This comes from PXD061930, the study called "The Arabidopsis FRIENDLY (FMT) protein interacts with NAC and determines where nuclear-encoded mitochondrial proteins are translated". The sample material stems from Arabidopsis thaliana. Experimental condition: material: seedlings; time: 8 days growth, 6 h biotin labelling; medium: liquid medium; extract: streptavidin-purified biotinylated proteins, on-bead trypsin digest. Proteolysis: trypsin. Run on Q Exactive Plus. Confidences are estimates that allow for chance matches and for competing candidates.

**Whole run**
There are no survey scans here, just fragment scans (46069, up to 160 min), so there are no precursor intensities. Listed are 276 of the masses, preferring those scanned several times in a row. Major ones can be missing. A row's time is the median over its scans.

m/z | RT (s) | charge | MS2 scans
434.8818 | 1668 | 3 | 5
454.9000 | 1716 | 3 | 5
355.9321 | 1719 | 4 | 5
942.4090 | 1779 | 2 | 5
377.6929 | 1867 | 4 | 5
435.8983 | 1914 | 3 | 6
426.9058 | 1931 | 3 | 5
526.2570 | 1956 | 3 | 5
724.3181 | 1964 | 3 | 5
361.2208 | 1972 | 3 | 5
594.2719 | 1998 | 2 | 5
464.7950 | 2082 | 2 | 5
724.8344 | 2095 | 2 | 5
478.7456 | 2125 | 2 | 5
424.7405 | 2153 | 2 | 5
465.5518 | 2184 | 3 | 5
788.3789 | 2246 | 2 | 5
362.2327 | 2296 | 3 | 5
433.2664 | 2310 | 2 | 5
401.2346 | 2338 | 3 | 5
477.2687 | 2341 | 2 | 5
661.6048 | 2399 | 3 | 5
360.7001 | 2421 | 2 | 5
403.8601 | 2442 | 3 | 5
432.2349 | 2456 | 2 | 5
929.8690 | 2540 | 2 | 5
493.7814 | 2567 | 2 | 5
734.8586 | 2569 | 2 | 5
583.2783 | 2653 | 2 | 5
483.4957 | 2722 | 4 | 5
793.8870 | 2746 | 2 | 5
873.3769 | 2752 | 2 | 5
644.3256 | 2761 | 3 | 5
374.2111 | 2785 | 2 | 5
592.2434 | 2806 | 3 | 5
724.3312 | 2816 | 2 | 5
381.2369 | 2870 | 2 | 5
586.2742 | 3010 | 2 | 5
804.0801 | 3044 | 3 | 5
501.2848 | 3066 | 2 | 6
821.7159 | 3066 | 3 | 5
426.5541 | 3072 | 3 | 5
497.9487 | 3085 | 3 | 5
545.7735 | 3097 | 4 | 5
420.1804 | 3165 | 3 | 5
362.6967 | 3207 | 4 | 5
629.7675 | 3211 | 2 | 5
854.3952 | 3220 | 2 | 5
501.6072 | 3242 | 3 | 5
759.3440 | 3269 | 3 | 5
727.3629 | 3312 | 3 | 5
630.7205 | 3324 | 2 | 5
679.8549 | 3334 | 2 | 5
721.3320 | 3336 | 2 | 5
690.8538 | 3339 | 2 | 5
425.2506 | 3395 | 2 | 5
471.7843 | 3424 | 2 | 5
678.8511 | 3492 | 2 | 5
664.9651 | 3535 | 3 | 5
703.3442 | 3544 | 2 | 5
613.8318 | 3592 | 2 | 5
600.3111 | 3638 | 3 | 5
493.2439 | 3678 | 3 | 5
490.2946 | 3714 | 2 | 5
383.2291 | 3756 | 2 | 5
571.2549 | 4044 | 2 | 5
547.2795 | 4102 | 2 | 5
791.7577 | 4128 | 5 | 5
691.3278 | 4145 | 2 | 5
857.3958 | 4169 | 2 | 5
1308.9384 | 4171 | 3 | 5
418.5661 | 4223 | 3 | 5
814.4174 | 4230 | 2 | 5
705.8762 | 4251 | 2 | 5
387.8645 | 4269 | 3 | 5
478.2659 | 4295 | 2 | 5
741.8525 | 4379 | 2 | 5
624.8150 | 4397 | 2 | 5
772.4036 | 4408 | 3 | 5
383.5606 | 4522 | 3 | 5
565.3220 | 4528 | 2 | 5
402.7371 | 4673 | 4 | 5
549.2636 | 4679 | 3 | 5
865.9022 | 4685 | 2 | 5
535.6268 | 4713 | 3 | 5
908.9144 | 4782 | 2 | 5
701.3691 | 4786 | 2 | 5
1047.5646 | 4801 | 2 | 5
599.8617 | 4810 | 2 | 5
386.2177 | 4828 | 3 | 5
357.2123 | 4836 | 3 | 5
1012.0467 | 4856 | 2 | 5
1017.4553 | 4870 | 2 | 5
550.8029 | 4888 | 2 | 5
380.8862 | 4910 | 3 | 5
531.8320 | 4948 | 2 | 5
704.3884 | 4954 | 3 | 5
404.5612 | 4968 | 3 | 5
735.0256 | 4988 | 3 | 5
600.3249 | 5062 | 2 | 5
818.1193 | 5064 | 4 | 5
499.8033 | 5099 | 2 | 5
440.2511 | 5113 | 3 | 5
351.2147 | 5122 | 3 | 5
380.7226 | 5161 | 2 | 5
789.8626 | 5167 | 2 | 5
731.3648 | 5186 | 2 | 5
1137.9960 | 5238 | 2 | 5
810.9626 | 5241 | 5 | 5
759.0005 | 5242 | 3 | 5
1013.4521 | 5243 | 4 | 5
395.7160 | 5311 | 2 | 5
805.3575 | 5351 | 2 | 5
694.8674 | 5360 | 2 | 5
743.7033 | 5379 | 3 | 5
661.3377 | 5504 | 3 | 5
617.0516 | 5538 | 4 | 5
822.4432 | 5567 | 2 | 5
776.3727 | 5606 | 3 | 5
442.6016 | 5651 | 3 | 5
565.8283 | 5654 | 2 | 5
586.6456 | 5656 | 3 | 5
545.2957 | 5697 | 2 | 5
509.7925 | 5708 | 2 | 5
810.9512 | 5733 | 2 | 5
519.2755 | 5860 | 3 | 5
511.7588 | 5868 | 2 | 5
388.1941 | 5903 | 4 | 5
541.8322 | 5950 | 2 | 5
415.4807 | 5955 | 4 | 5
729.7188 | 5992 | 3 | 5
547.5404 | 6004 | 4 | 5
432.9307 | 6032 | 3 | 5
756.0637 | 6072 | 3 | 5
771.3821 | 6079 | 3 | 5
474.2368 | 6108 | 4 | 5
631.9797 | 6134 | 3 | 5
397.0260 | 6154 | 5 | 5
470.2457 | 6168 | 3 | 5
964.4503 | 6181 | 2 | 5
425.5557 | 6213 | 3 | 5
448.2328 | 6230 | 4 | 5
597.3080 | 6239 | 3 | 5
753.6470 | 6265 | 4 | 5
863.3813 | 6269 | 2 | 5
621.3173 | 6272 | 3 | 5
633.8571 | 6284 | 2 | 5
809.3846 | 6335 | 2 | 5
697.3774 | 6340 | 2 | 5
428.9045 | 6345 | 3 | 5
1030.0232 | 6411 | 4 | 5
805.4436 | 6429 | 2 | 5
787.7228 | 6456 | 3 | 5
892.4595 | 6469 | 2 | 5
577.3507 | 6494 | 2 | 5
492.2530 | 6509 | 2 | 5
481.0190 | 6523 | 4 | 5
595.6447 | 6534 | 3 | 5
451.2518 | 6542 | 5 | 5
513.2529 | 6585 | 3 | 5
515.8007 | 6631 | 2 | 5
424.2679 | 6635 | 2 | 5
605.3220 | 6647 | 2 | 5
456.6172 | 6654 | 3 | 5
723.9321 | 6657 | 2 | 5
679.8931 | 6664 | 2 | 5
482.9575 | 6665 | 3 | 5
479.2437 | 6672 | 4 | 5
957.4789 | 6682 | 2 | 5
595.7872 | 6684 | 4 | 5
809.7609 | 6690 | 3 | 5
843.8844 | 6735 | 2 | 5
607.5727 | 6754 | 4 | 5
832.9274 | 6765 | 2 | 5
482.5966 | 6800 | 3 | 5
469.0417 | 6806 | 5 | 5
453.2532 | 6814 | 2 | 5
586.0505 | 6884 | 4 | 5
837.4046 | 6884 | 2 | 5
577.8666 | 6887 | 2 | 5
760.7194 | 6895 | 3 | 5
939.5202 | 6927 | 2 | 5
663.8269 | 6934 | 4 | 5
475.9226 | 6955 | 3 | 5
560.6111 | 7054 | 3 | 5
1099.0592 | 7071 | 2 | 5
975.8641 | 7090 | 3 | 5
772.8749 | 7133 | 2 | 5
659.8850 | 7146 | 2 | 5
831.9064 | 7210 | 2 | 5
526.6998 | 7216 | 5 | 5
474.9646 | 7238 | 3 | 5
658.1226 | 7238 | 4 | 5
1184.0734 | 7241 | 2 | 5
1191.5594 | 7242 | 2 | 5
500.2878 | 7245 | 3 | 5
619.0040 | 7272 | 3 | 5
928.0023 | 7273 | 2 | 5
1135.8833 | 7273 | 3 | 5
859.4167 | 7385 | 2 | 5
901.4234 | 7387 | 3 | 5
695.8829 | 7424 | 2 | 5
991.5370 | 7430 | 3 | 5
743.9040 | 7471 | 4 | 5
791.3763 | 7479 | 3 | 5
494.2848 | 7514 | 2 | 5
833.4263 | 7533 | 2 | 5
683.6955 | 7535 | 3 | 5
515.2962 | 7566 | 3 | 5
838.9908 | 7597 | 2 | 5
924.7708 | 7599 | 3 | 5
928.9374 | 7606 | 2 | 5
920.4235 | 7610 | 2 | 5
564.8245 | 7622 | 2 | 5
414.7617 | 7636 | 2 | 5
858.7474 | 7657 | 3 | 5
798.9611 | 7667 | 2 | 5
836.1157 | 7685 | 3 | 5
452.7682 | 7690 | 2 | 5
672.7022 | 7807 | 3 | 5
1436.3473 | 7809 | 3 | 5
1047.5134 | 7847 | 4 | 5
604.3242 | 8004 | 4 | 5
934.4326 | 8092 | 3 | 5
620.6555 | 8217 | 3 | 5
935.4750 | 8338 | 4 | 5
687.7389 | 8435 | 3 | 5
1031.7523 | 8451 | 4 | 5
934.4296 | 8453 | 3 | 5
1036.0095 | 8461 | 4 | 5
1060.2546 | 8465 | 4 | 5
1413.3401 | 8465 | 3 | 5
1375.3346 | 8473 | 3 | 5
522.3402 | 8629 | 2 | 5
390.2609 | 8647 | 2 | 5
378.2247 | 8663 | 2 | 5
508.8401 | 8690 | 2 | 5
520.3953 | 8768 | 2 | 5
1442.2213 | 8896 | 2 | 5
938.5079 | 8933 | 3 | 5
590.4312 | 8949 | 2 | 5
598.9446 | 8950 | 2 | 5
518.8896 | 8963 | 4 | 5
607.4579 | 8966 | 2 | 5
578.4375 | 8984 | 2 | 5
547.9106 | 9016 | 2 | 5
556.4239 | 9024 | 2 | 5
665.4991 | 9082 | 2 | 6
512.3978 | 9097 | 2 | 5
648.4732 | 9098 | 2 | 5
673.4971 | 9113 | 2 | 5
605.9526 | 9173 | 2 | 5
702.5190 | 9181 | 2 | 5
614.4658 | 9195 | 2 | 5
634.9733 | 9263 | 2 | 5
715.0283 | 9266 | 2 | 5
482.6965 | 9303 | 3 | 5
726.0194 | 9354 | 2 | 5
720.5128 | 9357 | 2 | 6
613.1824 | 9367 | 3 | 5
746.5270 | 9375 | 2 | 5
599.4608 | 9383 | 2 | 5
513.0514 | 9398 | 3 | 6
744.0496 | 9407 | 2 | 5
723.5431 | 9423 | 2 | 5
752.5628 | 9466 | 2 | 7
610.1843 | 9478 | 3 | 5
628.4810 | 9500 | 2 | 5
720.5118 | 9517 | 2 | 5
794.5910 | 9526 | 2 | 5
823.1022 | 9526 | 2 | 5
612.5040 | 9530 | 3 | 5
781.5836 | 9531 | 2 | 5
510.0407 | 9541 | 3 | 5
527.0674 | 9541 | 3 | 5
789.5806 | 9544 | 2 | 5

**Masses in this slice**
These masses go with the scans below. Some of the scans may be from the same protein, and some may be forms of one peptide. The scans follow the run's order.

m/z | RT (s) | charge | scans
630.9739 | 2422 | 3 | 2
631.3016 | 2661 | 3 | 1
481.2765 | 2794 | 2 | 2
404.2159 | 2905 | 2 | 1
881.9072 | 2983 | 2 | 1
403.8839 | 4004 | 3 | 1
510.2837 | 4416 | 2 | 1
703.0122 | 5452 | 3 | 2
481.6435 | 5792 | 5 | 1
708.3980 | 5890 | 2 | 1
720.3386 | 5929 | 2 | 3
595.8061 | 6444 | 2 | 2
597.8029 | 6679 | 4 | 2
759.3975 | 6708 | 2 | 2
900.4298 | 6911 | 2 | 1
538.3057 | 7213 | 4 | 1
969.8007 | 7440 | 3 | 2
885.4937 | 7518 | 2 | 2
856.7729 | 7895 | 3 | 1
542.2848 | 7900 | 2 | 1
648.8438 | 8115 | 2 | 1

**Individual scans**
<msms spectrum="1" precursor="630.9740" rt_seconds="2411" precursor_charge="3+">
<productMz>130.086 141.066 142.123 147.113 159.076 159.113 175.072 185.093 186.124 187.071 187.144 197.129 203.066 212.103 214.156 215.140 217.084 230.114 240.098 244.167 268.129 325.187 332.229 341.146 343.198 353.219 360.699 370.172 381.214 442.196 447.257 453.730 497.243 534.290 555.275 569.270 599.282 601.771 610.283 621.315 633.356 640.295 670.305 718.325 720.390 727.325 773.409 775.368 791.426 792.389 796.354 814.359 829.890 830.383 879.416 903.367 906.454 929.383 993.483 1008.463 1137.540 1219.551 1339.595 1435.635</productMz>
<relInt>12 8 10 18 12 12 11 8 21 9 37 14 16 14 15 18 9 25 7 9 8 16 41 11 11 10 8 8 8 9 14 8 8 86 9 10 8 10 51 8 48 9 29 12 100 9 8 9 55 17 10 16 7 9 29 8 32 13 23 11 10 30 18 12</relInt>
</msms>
Call: ITQISEPNESGNSDSGKK
Estimated probability: 90%
Alternative assignments: ITQISEPNESGNSSDGKK, probability 5%
Source protein: Dilute domain-containing protein (C24_LOCUS10573, A0A5S9X6U6)
Matched peaks (first sequence):
147.113,y1
332.229,y3
534.290,y5
621.315,y6
792.389,y8
879.416,y9
1008.463,y10
1219.551,y12
610.283,y12^2+
1435.635,y14
718.325,y14^2+
215.140,b2
343.198,b3
130.086,y1-17
775.368,y8-17
601.771,y12-17^2+
829.890,y16-18^2+
830.383,y16-17^2+
197.129,b2-18
325.187,b3-18
187.144,a2
175.072,internal-SD-28
186.124,internal-GK
203.066,internal-SD
212.103,internal-PN
217.084,internal-SE
230.114,internal-TQ
341.146,internal-EPN

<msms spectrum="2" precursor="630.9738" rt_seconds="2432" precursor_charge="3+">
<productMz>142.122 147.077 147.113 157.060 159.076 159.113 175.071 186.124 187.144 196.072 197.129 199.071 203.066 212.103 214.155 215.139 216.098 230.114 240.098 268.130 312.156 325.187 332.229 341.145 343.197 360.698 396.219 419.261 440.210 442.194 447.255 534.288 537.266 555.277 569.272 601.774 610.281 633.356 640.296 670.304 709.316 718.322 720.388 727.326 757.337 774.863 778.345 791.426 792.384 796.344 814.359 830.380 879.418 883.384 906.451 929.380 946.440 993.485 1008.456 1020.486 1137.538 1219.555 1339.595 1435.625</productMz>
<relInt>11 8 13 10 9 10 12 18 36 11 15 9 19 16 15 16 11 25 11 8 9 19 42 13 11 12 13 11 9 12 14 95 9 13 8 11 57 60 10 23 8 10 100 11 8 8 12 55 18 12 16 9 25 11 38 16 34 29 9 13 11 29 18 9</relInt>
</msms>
Same precursor as scan 1 and at about the same time. Recurring here: scan 1's y5, y8, y9, y10, y12, y12^2+, y14 and y14^2+.
Call: ITQISEPNESGNSDSGKK
Estimated probability: 99%
Alternative assignments: none in contention
Source protein: Dilute domain-containing protein (C24_LOCUS10573, A0A5S9X6U6)
Matched peaks:
147.113,y1
332.229,y3
419.261,y4
534.288,y5
792.384,y8
879.418,y9
440.210,y9^2+
1008.456,y10
1219.555,y12
610.281,y12^2+
1435.625,y14
718.322,y14^2+
774.863,y15^2+
215.139,b2
343.197,b3
601.774,y12-17^2+
709.316,y14-18^2+
830.380,y16-17^2+
197.129,b2-18
325.187,b3-18
187.144,a2
341.145,internal-EPN

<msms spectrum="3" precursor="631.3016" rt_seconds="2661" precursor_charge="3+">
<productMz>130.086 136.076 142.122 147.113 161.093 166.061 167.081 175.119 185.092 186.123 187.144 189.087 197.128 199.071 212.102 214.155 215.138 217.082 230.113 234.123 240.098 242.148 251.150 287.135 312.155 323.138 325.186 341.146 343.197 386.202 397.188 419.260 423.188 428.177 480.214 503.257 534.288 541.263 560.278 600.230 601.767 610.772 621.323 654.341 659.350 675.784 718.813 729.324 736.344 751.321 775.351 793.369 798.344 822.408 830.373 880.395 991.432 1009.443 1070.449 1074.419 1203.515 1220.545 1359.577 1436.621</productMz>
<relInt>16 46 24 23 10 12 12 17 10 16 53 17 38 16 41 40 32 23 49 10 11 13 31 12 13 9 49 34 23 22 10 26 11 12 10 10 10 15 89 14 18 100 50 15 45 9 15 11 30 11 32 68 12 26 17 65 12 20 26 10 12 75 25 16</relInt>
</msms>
Against scan 1, the neutral mass is about 0.98 Da heavier. Shared peaks include that scan's b2, b3, y1, y5 and y6. Shifted by that mass, divided by the ion's charge: that scan's y8 to 793.369, y9 to 880.395, y10 to 1009.443, y12 to 1220.545, y12^2+ to 610.772.
Call: ITQISEPNESGN(+0.98)SDSGKK
Estimated probability: 99%
Alternative assignments: none in contention
Source protein: Dilute domain-containing protein (C24_LOCUS10573, A0A5S9X6U6)
Matched peaks:
147.113,y1
419.260,y4
534.288,y5
621.323,y6
736.344,y7
793.369,y8
397.188,y8^2+
880.395,y9
1009.443,y10
1220.545,y12
610.772,y12^2+
1436.621,y14
718.813,y14^2+
775.351,y15^2+
215.138,b2
343.197,b3
130.086,y1-17
991.432,y10-18
1203.515,y12-17
601.767,y12-18^2+
830.373,y16-18^2+
197.128,b2-18
325.186,b3-18
654.341,b6-18
187.144,a2
186.123,internal-GK
189.087,internal-SE-28
199.071,internal-SE-18
212.102,internal-PN
214.155,internal-QI-28
217.082,internal-SE
230.113,internal-TQ
242.148,internal-QI
341.146,internal-EPN
428.177,internal-SEPN
600.230,internal-PNESGN(+0.98)

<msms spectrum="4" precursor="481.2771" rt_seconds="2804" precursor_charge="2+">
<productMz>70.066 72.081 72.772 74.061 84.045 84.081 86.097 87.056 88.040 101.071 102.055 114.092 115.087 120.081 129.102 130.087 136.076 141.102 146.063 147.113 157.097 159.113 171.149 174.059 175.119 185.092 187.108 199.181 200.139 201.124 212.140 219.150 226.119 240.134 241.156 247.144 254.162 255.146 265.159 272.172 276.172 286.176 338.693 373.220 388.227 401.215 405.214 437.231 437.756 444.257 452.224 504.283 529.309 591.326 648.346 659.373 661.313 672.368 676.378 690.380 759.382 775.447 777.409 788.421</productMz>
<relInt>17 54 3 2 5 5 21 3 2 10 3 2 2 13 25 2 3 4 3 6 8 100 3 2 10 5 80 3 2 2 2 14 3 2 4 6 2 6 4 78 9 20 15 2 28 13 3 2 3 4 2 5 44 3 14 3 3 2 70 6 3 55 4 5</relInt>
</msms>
Call: SVVFKEPR
Estimated probability: 99%
Alternative assignments: none in contention
Source protein: Phosphoenolpyruvate carboxylase 2 (PPC2, Q5GM68)
Matched peaks:
175.119,y1
272.172,y2
401.215,y3
529.309,y4
265.159,y4^2+
676.378,y5
338.693,y5^2+
775.447,y6
388.227,y6^2+
437.756,y7^2+
187.108,b2
286.176,b3
690.380,b6
254.162,y2-18
255.146,y2-17
672.368,b6-18
159.113,a2
219.150,internal-VF-28
247.144,internal-VF
276.172,internal-FK
405.214,internal-FKE
504.283,internal-VFKE
70.066,imm. P
72.081,imm. V
84.045,imm. E-18
84.081,imm. K-17
102.055,imm. E
120.081,imm. F

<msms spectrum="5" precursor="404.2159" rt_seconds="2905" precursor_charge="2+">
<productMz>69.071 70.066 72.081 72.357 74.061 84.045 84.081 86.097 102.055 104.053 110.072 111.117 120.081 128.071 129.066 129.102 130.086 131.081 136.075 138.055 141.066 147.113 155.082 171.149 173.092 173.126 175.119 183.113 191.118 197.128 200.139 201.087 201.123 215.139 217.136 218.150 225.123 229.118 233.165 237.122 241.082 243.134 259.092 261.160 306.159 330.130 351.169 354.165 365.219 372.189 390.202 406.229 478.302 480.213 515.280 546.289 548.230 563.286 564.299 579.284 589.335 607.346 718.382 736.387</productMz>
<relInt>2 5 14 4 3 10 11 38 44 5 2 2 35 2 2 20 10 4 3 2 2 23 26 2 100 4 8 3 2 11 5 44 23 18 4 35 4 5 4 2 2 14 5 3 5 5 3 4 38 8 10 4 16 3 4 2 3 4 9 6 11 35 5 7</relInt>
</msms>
Call: AEEIFAK
Estimated probability: 99%
Alternative assignments: none in contention
Source protein: Adenosylhomocysteinase 2 (SAHH2, Q9LK36)
Matched peaks:
147.113,y1
218.150,y2
365.219,y3
478.302,y4
607.346,y5
736.387,y6
201.087,b2
330.130,b3
129.102,y1-18
130.086,y1-17
200.139,y2-18
201.123,y2-17
589.335,y5-18
718.382,y6-18
173.092,a2
215.139,internal-EI-28
225.123,internal-EI-18
233.165,internal-IF-28
241.082,internal-EE-18
243.134,internal-EI
259.092,internal-EE
261.160,internal-IF
372.189,internal-EIF-18
390.202,internal-EIF
84.045,imm. E-18
84.081,imm. K-17
86.097,imm. L/I
102.055,imm. E
120.081,imm. F

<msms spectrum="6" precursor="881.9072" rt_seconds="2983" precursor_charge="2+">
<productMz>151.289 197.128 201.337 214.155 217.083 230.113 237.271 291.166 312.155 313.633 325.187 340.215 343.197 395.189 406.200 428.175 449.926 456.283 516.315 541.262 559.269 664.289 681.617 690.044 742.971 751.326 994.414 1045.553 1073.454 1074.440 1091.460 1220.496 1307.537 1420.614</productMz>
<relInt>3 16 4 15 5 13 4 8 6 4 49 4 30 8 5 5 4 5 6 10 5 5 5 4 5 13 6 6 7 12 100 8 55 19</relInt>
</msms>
Relative to scan 2, the neutral mass is about 128.10 Da lighter. The peaks in common include scan 2's b3. Shifted by that mass: that scan's y4 to 291.166 (y3 here), y8 to 664.289 (y7 here), y9 to 751.326 (y8 here), y12 to 1091.460 (y11 here), y14 to 1307.537 (y13 here).
Call: ITQISEPNESGNSDSGK
Estimated probability: 99%
Alternative assignments: none in contention
Source protein: Dilute domain-containing protein (C24_LOCUS10573, A0A5S9X6U6)
Matched peaks:
291.166,y3
406.200,y4
664.289,y7
751.326,y8
994.414,y10
1091.460,y11
1220.496,y12
1307.537,y13
1420.614,y14
343.197,b3
456.283,b4
1073.454,y11-18
1074.440,y11-17
197.128,b2-18
325.187,b3-18
217.083,internal-SE
230.113,internal-TQ
428.175,internal-SEPN

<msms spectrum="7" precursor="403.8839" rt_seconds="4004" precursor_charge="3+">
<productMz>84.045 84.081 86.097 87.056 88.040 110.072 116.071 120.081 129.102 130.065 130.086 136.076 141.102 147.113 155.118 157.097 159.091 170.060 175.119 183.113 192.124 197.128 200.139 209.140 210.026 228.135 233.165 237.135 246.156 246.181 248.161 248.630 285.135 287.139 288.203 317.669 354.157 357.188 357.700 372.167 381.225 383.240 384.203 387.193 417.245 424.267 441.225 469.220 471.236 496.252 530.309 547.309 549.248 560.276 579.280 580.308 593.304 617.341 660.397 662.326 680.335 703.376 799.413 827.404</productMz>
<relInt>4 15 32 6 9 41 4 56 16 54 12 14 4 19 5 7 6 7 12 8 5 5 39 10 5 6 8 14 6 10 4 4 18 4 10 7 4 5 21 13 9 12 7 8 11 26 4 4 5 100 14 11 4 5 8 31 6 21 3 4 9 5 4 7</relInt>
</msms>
Call: (-17.03)-QIRDPSFHVK
Estimated probability: 99%
Alternative assignments: none in contention
Source protein: Phosphoenolpyruvate carboxylase 2 (PPC2, Q5GM68)
Matched peaks:
147.113,y1
246.181,y2
383.240,y3
192.124,y3^2+
530.309,y4
617.341,y5
357.700,y6^2+
381.225,b3
496.252,b4
248.630,b4^2+
593.304,b5
680.335,b6
827.404,b7
129.102,y1-18
130.086,y1-17
662.326,b6-18
84.045,a1
197.128,a2
799.413,a7
209.140,internal-HV-28
237.135,internal-HV
285.135,internal-FH
354.157,internal-SFH-18
372.167,internal-SFH
384.203,internal-FHV
469.220,internal-PSFH
471.236,internal-SFHV
84.081,imm. K-17
86.097,imm. L/I
88.040,imm. D
110.072,imm. H
120.081,imm. F

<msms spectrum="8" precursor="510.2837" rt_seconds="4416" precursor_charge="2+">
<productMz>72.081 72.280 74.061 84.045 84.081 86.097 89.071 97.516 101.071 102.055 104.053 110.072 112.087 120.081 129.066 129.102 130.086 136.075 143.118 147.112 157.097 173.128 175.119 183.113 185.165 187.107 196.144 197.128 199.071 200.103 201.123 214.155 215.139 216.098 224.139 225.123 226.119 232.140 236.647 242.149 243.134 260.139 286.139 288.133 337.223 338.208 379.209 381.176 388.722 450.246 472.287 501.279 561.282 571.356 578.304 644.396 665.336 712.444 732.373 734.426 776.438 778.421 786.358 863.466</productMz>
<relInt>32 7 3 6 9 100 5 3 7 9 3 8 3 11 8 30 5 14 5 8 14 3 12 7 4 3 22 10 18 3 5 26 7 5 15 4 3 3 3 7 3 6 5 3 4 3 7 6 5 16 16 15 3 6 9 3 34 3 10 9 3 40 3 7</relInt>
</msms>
Call: QIISQAFGR
Estimated probability: 99%
Alternative assignments: none in contention
Source protein: Dilute domain-containing protein (C24_LOCUS10573, A0A5S9X6U6)
Matched peaks:
175.119,y1
232.140,y2
379.209,y3
450.246,y4
578.304,y5
665.336,y6
778.421,y7
242.149,b2
561.282,y5-17
224.139,b2-18
225.123,b2-17
337.223,b3-18
338.208,b3-17
101.071,a1
214.155,a2
501.279,precursor-18^2+
173.128,internal-IS-28
183.113,internal-IS-18
200.103,internal-QA
201.123,internal-IS
216.098,internal-SQ
84.045,imm. Q-17
86.097,imm. L/I
112.087,imm. R-17
120.081,imm. F

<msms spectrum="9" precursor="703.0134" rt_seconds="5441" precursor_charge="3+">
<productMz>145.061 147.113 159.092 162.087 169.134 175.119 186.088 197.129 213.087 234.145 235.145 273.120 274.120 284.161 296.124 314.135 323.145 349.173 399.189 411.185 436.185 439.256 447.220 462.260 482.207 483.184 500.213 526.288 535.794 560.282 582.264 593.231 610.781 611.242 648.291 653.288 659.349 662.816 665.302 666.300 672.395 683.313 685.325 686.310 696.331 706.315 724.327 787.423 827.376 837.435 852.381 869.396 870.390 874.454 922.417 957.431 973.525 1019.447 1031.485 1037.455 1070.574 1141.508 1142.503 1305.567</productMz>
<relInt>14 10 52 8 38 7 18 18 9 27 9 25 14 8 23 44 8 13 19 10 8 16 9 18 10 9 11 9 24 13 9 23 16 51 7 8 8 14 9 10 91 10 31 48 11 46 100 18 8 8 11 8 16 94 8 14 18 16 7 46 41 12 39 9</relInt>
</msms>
Call: ESEHQIPTDPVSDPILDSK
Estimated probability: 99%
Alternative assignments: none in contention
Source protein: Dilute domain-containing protein (C24_LOCUS10573, A0A5S9X6U6)
Matched peaks:
147.113,y1
234.145,y2
349.173,y3
462.260,y4
672.395,y6
787.423,y7
874.454,y8
973.525,y9
1070.574,y10
535.794,y10^2+
483.184,b4
611.242,b5
724.327,b6
1037.455,b9
593.231,b5-18
706.315,b6-18
1019.447,b9-18
696.331,a6
169.134,internal-PV-28
197.129,internal-PV
213.087,internal-DP
284.161,internal-PVS
296.124,internal-PTD-18
314.135,internal-PTD
399.189,internal-DPVS
411.185,internal-PTDP
439.256,internal-DPIL
526.288,internal-PILDS

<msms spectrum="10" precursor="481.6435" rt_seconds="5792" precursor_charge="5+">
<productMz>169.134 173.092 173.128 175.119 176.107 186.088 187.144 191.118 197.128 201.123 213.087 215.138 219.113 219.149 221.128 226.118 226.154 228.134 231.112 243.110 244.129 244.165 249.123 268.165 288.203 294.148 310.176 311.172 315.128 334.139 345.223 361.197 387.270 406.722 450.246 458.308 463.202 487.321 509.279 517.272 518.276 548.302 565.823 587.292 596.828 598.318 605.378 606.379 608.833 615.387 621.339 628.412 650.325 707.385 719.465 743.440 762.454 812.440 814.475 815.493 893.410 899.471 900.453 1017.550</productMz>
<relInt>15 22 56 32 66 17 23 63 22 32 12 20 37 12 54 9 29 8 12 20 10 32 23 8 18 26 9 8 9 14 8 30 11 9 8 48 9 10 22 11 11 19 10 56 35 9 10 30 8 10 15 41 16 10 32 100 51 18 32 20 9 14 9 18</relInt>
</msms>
Call: FTAATLEHGM(+15.99)HPPVSPKPEWR
Estimated probability: 90%
Alternative assignments: none in contention
Source protein: Phosphoenolpyruvate carboxylase 2 (PPC2, Q5GM68)
Matched peaks:
175.119,y1
361.197,y2
587.292,y4
294.148,y4^2+
812.440,y6
406.722,y6^2+
899.471,y7
450.246,y7^2+
548.302,y9^2+
596.828,y10^2+
249.123,b2
231.112,b2-18
221.128,a2
226.118,internal-TAA-18
244.129,internal-TAA

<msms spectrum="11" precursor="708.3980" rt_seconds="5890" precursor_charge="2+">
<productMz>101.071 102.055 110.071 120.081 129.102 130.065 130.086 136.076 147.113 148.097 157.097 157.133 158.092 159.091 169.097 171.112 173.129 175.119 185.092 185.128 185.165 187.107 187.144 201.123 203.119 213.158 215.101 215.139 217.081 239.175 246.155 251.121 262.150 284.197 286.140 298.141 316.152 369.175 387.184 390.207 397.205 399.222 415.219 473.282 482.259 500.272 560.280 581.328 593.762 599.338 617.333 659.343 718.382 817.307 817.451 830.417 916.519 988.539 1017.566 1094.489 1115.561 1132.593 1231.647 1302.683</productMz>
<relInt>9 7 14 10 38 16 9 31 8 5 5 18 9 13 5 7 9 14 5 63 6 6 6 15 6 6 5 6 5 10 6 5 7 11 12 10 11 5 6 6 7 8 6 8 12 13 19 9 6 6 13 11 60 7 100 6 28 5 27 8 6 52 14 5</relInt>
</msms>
Call: LAVDTVVTNLQSR
Estimated probability: 99%
Alternative assignments: none in contention
Source protein: Chaperonin CPN60-like 1, mitochondrial (At2g33210, Q8L7B5)
Matched peaks:
175.119,y1
262.150,y2
390.207,y3
617.333,y5
718.382,y6
817.451,y7
916.519,y8
1017.566,y9
1132.593,y10
185.128,b2
284.197,b3
399.222,b4
500.272,b5
599.338,b6
158.092,y1-17
1115.561,y10-17
482.259,b5-18
581.328,b6-18
157.133,a2
171.112,internal-AV
173.129,internal-TV-28
187.107,internal-VD-28
201.123,internal-TV
215.101,internal-VD
217.081,internal-DT
286.140,internal-AVD
298.141,internal-VDT-18
316.152,internal-VDT
387.184,internal-AVDT
415.219,internal-VDTV
101.071,imm. Q

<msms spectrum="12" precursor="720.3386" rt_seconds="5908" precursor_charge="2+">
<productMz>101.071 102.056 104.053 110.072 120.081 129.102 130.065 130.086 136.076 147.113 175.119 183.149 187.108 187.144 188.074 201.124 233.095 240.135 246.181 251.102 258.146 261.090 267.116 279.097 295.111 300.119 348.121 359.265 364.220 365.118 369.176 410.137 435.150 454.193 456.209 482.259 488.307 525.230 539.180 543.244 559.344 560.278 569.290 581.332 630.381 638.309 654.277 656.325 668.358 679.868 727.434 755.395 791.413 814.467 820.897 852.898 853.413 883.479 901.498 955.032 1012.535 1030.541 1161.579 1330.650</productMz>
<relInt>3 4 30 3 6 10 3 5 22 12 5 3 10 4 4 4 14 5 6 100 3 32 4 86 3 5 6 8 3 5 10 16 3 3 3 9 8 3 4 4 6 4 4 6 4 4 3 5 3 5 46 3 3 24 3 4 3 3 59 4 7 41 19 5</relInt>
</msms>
Call: DYMESSPAAELVK
Estimated probability: 99%
Alternative assignments: none in contention
Source protein: Phosphoenolpyruvate carboxylase 2 (PPC2, Q5GM68)
Matched peaks:
147.113,y1
246.181,y2
359.265,y3
488.307,y4
559.344,y5
630.381,y6
727.434,y7
364.220,y7^2+
814.467,y8
901.498,y9
1030.541,y10
1161.579,y11
279.097,b2
410.137,b3
539.180,b4
129.102,y1-18
130.086,y1-17
883.479,y9-18
1012.535,y10-18
261.090,b2-18
251.102,a2
240.135,internal-PAA
267.116,internal-YM-28
295.111,internal-YM
348.121,internal-MES
369.176,internal-PAAE
482.259,internal-PAAEL
581.332,internal-PAAELV
102.056,imm. E
104.053,imm. M
136.076,imm. Y

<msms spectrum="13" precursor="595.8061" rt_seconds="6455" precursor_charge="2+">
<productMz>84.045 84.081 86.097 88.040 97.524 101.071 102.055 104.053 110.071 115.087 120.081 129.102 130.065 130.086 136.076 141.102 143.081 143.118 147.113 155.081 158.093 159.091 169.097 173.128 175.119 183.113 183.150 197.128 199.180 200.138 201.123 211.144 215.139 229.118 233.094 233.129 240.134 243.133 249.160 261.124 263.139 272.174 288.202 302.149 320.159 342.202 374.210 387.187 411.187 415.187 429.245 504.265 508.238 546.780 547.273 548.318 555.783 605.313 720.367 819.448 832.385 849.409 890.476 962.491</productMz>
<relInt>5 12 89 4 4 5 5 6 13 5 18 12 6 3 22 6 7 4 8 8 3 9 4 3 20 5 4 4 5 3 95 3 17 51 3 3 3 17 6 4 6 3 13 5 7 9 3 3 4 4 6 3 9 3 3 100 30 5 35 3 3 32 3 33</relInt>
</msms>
Call: DILEGDPYLR
Estimated probability: 99%
Alternative assignments: none in contention
Source protein: Phosphoenolpyruvate carboxylase 2 (PPC2, Q5GM68)
Matched peaks:
175.119,y1
288.202,y2
548.318,y4
720.367,y6
849.409,y7
962.491,y8
229.118,b2
342.202,b3
158.093,y1-17
832.385,y7-17
88.040,a1
201.123,a2
215.139,internal-LE-28
233.129,internal-PY-28
243.133,internal-LE
261.124,internal-PY
374.210,internal-PYL
84.045,imm. E-18
86.097,imm. L/I
102.055,imm. E
136.076,imm. Y

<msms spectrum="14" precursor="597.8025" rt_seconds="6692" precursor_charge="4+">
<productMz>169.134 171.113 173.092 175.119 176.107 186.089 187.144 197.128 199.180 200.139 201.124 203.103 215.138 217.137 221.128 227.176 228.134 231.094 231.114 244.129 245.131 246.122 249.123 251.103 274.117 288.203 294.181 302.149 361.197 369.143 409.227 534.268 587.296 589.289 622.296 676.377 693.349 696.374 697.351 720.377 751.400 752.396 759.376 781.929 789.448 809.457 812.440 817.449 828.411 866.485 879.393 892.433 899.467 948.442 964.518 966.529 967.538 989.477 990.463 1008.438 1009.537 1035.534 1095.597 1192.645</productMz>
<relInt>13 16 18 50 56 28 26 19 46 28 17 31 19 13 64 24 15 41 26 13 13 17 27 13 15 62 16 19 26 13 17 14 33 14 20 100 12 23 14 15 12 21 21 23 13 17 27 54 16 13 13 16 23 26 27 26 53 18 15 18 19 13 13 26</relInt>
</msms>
Compared with scan 10, this peptide measures about 16.00 Da lighter. The peaks in common include scan 10's b2, y1, y2, y4, y6 and y7.
Call: FTAATLEHGMHPPVSPKPEWR
Estimated probability: 99%
Alternative assignments: none in contention
Source protein: Phosphoenolpyruvate carboxylase 2 (PPC2, Q5GM68)
Matched peaks:
175.119,y1
361.197,y2
587.296,y4
812.440,y6
899.467,y7
1095.597,y9
1192.645,y10
759.376,y13^2+
892.433,y15^2+
249.123,b2
231.114,b2-18
302.149,b3-18
828.411,b16-18^2+
221.128,a2
244.129,internal-TAA
294.181,internal-PPV

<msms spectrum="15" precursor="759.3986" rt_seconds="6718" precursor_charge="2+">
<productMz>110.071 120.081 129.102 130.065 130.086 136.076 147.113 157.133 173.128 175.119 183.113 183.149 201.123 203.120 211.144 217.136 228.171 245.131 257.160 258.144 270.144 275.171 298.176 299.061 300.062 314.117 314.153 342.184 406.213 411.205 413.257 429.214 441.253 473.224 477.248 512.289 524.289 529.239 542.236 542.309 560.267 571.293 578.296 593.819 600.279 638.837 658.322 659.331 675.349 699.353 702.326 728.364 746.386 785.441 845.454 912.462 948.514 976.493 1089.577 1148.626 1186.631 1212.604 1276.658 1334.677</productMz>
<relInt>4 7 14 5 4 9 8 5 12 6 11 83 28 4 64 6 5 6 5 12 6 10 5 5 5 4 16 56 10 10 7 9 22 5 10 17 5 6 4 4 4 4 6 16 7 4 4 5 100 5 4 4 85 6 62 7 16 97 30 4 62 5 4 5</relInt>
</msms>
Call: ISMPIMVAPTAMQK
Estimated probability: 99%
Alternative assignments: none in contention
Source protein: (S)-2-hydroxy-acid oxidase (AT9943_LOCUS11023, A0A7G2EKV9)
Matched peaks:
147.113,y1
275.171,y2
406.213,y3
477.248,y4
578.296,y5
675.349,y6
746.386,y7
845.454,y8
976.493,y9
1089.577,y10
1186.631,y11
593.819,y11^2+
201.123,b2
429.214,b4
129.102,y1-18
130.086,y1-17
257.160,y2-18
258.144,y2-17
658.322,y6-17
183.113,b2-18
314.153,b3-18
411.205,b4-18
524.289,b5-18
173.128,a2
183.149,internal-PI-28
211.144,internal-PI
217.136,internal-IM-28
245.131,internal-IM
270.144,internal-APT
342.184,internal-MPI
441.253,internal-PIMV
473.224,internal-MPIM
512.289,internal-PIMVA
529.239,internal-PTAMQ

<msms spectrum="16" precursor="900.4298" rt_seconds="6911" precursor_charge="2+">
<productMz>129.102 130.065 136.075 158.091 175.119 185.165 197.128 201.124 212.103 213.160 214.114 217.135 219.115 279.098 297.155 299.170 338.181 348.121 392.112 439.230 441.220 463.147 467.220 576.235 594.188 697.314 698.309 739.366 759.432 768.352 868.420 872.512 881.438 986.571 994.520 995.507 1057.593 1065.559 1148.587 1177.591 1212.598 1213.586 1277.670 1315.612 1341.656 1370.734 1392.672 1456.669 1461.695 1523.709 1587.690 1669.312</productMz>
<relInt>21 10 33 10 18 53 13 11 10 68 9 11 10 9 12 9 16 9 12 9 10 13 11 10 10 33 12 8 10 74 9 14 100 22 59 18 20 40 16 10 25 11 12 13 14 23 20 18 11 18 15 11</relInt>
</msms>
Call: VLMDEM(+15.99)AIIATEEYR
Estimated probability: 99%
Alternative assignments: none in contention
Source protein: Phosphoenolpyruvate carboxylase 2 (PPC2, Q5GM68)
Matched peaks:
175.119,y1
338.181,y2
467.220,y3
697.314,y5
768.352,y6
881.438,y7
441.220,y7^2+
994.520,y8
1065.559,y9
1212.598,y10
1341.656,y11
1456.669,y12
1587.690,y13
213.160,b2
158.091,y1-17
1148.587,y10-64
1392.672,y12-64
1523.709,y13-64
1315.612,b12-18
185.165,a2
348.121,internal-EM(+15.99)A
392.112,internal-DEM(+15.99)
463.147,internal-DEM(+15.99)A
136.075,imm. Y

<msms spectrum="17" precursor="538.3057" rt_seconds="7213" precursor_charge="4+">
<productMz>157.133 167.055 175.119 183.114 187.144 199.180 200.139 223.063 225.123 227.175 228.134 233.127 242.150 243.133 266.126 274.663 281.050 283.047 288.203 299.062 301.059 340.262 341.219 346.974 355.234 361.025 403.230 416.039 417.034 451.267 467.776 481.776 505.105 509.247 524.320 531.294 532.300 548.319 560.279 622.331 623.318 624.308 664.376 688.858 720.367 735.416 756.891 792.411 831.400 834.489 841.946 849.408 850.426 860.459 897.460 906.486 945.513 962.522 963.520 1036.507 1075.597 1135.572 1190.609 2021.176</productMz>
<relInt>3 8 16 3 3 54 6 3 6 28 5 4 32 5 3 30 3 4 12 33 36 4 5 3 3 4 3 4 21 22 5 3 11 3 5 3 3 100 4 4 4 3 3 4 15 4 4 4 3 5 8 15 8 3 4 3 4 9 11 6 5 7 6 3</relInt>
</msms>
Relative to scan 13, the neutral mass is about 959.60 Da heavier. Shared peaks include scan 13's y1, y2, y4, y6 and y7.
Call: LLLQVAGHKDILEGDPYLR
Estimated probability: 99%
Alternative assignments: none in contention
Source protein: Phosphoenolpyruvate carboxylase 2 (PPC2, Q5GM68)
Matched peaks:
175.119,y1
288.203,y2
451.267,y3
548.319,y4
274.663,y4^2+
720.367,y6
849.408,y7
1190.609,y10
756.891,y13^2+
792.411,y14^2+
841.946,y15^2+
962.522,y17^2+
227.175,b2
340.262,b3
531.294,y4-17
831.400,y7-18
897.460,y16-17^2+
199.180,a2
1075.597,precursor^2+
200.139,internal-QV-28
225.123,internal-LE-18
228.134,internal-QV
242.150,internal-LQ
243.133,internal-LE
266.126,internal-AGH
341.219,internal-LQV
355.234,internal-LLQ

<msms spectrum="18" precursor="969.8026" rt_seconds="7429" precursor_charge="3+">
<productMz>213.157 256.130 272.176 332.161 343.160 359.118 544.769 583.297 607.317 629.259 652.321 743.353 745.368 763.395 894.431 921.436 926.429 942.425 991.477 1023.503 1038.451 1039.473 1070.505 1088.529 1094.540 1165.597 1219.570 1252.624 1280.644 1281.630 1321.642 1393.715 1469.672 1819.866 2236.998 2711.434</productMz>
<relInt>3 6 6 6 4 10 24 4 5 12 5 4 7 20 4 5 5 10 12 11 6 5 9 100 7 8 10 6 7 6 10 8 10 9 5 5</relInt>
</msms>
Call: KLSEASFPYAASSVSYMPPSTMDIAEK
Estimated probability: 90%
Alternative assignments: none in contention
Source protein: Dilute domain-containing protein (C24_LOCUS10573, A0A5S9X6U6)
Matched peaks:
894.431,y8
991.477,y9
1088.529,y10
544.769,y10^2+
1219.570,y11
1469.672,y13
763.395,b7
1023.503,b9
1094.540,b10
1165.597,b11
583.297,b11^2+
1252.624,b12
1819.866,b17
1070.505,y10-18
1321.642,b13-18
332.161,internal-SFP
629.259,internal-PPSTMD

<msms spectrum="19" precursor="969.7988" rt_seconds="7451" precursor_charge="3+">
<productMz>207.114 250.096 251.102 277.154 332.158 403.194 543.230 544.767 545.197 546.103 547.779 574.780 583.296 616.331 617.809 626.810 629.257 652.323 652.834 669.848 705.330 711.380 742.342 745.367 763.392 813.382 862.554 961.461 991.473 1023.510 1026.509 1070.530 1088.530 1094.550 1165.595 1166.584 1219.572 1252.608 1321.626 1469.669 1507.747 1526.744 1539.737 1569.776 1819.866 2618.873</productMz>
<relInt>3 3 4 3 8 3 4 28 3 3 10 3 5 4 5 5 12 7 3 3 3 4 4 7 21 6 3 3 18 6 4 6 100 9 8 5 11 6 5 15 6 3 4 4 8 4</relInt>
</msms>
The same precursor as scan 18 and at about the same time. Shared peaks include that scan's b11^2+, b12, b17, y9, y10, y10^2+, y11 and y13.
Call: KLSEASFPYAASSVSYMPPSTMDIAEK
Estimated probability: 90%
Alternative assignments: none in contention
Source protein: Dilute domain-containing protein (C24_LOCUS10573, A0A5S9X6U6)
Matched peaks:
991.473,y9
1088.530,y10
544.767,y10^2+
1219.572,y11
1469.669,y13
616.331,b6
763.392,b7
1023.510,b9
1094.550,b10
547.779,b10^2+
1165.595,b11
583.296,b11^2+
1252.608,b12
626.810,b12^2+
1819.866,b17
1070.530,y10-18
574.780,b11-17^2+
617.809,b12-18^2+
1321.626,b13-18
1507.747,b15-18
251.102,internal-SY
332.158,internal-SFP
403.194,internal-ASFP
629.257,internal-PPSTMD

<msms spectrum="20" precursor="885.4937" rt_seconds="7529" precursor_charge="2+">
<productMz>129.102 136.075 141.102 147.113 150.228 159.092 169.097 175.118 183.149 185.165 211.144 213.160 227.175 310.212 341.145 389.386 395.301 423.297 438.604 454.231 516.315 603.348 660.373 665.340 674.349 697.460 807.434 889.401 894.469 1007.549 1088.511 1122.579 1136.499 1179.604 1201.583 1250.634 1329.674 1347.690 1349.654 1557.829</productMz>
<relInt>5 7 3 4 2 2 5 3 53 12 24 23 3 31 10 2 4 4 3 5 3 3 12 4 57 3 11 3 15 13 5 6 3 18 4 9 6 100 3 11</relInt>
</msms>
Call: VLPIPAGDLSFGSGAQLK
Estimated probability: 99%
Alternative assignments: none in contention
Source protein: Dilute domain-containing protein (C24_LOCUS10573, A0A5S9X6U6)
Matched peaks:
147.113,y1
516.315,y5
603.348,y6
660.373,y7
807.434,y8
894.469,y9
1007.549,y10
1122.579,y11
1179.604,y12
1250.634,y13
1347.690,y14
674.349,y14^2+
1557.829,y16
213.160,b2
310.212,b3
423.297,b4
129.102,y1-18
1329.674,y14-18
665.340,y14-18^2+
185.165,a2
395.301,a4
141.102,internal-PA-28
169.097,internal-PA
183.149,internal-LP-28
211.144,internal-LP
341.145,internal-PAGD
454.231,internal-PAGDL

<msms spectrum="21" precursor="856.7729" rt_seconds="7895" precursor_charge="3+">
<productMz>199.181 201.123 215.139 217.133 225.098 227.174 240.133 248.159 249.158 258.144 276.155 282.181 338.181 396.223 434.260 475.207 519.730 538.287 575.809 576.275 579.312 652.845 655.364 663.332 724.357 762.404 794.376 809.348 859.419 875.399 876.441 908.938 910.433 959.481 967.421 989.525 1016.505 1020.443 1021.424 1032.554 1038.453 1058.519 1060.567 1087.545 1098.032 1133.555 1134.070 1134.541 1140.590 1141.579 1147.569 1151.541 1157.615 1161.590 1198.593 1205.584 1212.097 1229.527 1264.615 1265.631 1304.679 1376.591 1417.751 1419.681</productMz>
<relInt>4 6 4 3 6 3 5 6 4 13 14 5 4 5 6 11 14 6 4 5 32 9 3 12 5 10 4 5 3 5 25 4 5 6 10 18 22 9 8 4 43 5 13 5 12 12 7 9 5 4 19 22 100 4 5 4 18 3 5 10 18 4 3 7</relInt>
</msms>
Call: LYQM(+15.99)QETGALLFPAINVNDSVTK
Estimated probability: 99%
Alternative assignments: none in contention
Source protein: Adenosylhomocysteinase 2 (SAHH2, Q9LK36)
Matched peaks:
248.159,y2
434.260,y4
663.332,y6
762.404,y7
876.441,y8
989.525,y9
1060.567,y10
1157.615,y11
579.312,y11^2+
1304.679,y12
652.845,y12^2+
1417.751,y13
809.348,b6
967.421,b8
1038.453,b9
1151.541,b10
1264.615,b11
859.419,y8-17
1140.590,y11-17
1020.443,b9-18
1021.424,b9-17
1087.545,b10-64
249.158,a2
199.181,internal-LL-28
201.123,internal-VT
227.174,internal-LL
282.181,internal-PAI
396.223,internal-PAIN

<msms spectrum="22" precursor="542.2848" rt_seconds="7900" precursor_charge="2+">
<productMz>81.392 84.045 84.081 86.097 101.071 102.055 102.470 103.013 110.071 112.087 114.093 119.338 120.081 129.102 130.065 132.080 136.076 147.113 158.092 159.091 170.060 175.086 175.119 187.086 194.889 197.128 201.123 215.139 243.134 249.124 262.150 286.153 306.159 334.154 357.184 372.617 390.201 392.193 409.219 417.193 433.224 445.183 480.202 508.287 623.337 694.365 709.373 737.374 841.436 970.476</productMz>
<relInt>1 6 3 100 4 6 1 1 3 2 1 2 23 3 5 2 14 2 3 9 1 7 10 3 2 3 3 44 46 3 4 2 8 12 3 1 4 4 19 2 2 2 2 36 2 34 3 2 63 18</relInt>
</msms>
Call: IEFWVFSR
Estimated probability: 99%
Alternative assignments: none in contention
Source protein: Dilute domain-containing protein (C24_LOCUS10573, A0A5S9X6U6)
Matched peaks:
175.119,y1
262.150,y2
409.219,y3
508.287,y4
694.365,y5
841.436,y6
970.476,y7
243.134,b2
390.201,b3
158.092,y1-17
392.193,y3-17
215.139,a2
286.153,internal-WV
306.159,internal-FW-28
334.154,internal-FW
433.224,internal-FWV
84.045,imm. E-18
86.097,imm. L/I
102.055,imm. E
112.087,imm. R-17
120.081,imm. F
159.091,imm. W

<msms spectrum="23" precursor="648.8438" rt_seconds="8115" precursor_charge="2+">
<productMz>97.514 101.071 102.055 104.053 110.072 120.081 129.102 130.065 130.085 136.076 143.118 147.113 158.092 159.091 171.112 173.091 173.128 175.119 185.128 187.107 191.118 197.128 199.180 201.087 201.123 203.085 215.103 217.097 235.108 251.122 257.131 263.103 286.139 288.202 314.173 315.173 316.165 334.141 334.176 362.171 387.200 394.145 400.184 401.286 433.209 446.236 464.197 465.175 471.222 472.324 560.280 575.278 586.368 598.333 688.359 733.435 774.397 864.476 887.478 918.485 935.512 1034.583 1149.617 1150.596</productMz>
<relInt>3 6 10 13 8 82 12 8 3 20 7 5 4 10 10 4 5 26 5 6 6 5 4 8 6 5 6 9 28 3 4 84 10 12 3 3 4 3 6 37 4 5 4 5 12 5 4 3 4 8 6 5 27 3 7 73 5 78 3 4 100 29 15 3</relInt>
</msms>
Call: FDVAMFNAILR
Estimated probability: 99%
Alternative assignments: none in contention
Source protein: Dilute domain-containing protein (C24_LOCUS10573, A0A5S9X6U6)
Matched peaks:
175.119,y1
288.202,y2
401.286,y3
472.324,y4
586.368,y5
733.435,y6
864.476,y7
935.512,y8
1034.583,y9
1149.617,y10
263.103,b2
362.171,b3
433.209,b4
158.092,y1-17
918.485,y8-17
235.108,a2
334.176,a3
143.118,internal-VA-28
171.112,internal-VA
185.128,internal-AI
187.107,internal-DV-28
203.085,internal-AM
215.103,internal-DV
286.139,internal-DVA
464.197,internal-AMFN
104.053,imm. M
120.081,imm. F

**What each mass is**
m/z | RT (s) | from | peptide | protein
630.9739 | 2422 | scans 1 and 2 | ITQISEPNESGNSDSGKK | Dilute domain-containing protein (A0A5S9X6U6)
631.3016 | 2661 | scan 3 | ITQISEPNESGN(+0.98)SDSGKK | Dilute domain-containing protein (A0A5S9X6U6)
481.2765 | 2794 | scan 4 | SVVFKEPR | PPC2
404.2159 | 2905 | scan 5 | AEEIFAK | SAHH2
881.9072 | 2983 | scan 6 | ITQISEPNESGNSDSGK | Dilute domain-containing protein (A0A5S9X6U6)
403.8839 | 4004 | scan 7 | (-17.03)-QIRDPSFHVK | PPC2
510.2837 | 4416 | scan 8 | QIISQAFGR | Dilute domain-containing protein (A0A5S9X6U6)
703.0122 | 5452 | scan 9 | ESEHQIPTDPVSDPILDSK | Dilute domain-containing protein (A0A5S9X6U6)
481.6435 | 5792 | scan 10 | FTAATLEHGM(+15.99)HPPVSPKPEWR | PPC2
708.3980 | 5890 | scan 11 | LAVDTVVTNLQSR | At2g33210
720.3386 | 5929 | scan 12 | DYMESSPAAELVK | PPC2
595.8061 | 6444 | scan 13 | DILEGDPYLR | PPC2
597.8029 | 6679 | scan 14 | FTAATLEHGMHPPVSPKPEWR | PPC2
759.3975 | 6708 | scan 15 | ISMPIMVAPTAMQK | (S)-2-hydroxy-acid oxidase (A0A7G2EKV9)
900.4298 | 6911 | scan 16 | VLMDEM(+15.99)AIIATEEYR | PPC2
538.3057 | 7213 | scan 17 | LLLQVAGHKDILEGDPYLR | PPC2
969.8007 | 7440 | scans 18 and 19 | KLSEASFPYAASSVSYMPPSTMDIAEK | Dilute domain-containing protein (A0A5S9X6U6)
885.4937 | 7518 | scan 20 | VLPIPAGDLSFGSGAQLK | Dilute domain-containing protein (A0A5S9X6U6)
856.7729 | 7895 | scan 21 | LYQM(+15.99)QETGALLFPAINVNDSVTK | SAHH2
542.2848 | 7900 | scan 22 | IEFWVFSR | Dilute domain-containing protein (A0A5S9X6U6)
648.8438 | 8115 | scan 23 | FDVAMFNAILR | Dilute domain-containing protein (A0A5S9X6U6)

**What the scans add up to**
- Scans 1, 2, 3, 6, 8, 9, 18, 19, 20, 22 and 23: 8 peptides of Dilute domain-containing protein (C24_LOCUS10573, A0A5S9X6U6). These scans cover residues 276-284, 287-304, 333-340, 427-474 and 583-609 of its 670 residues.
- Scans 4, 7, 10, 12, 13, 14, 16 and 17: 7 peptides of Phosphoenolpyruvate carboxylase 2 (PPC2, Q5GM68). These scans cover residues 687-730, 863-881, 904-913 and 921-933 of its 963 residues.
- Scans 5 and 21: 2 peptides of Adenosylhomocysteinase 2 (SAHH2, Q9LK36). These scans cover residues 153-159 and 213-235 of its 485 residues.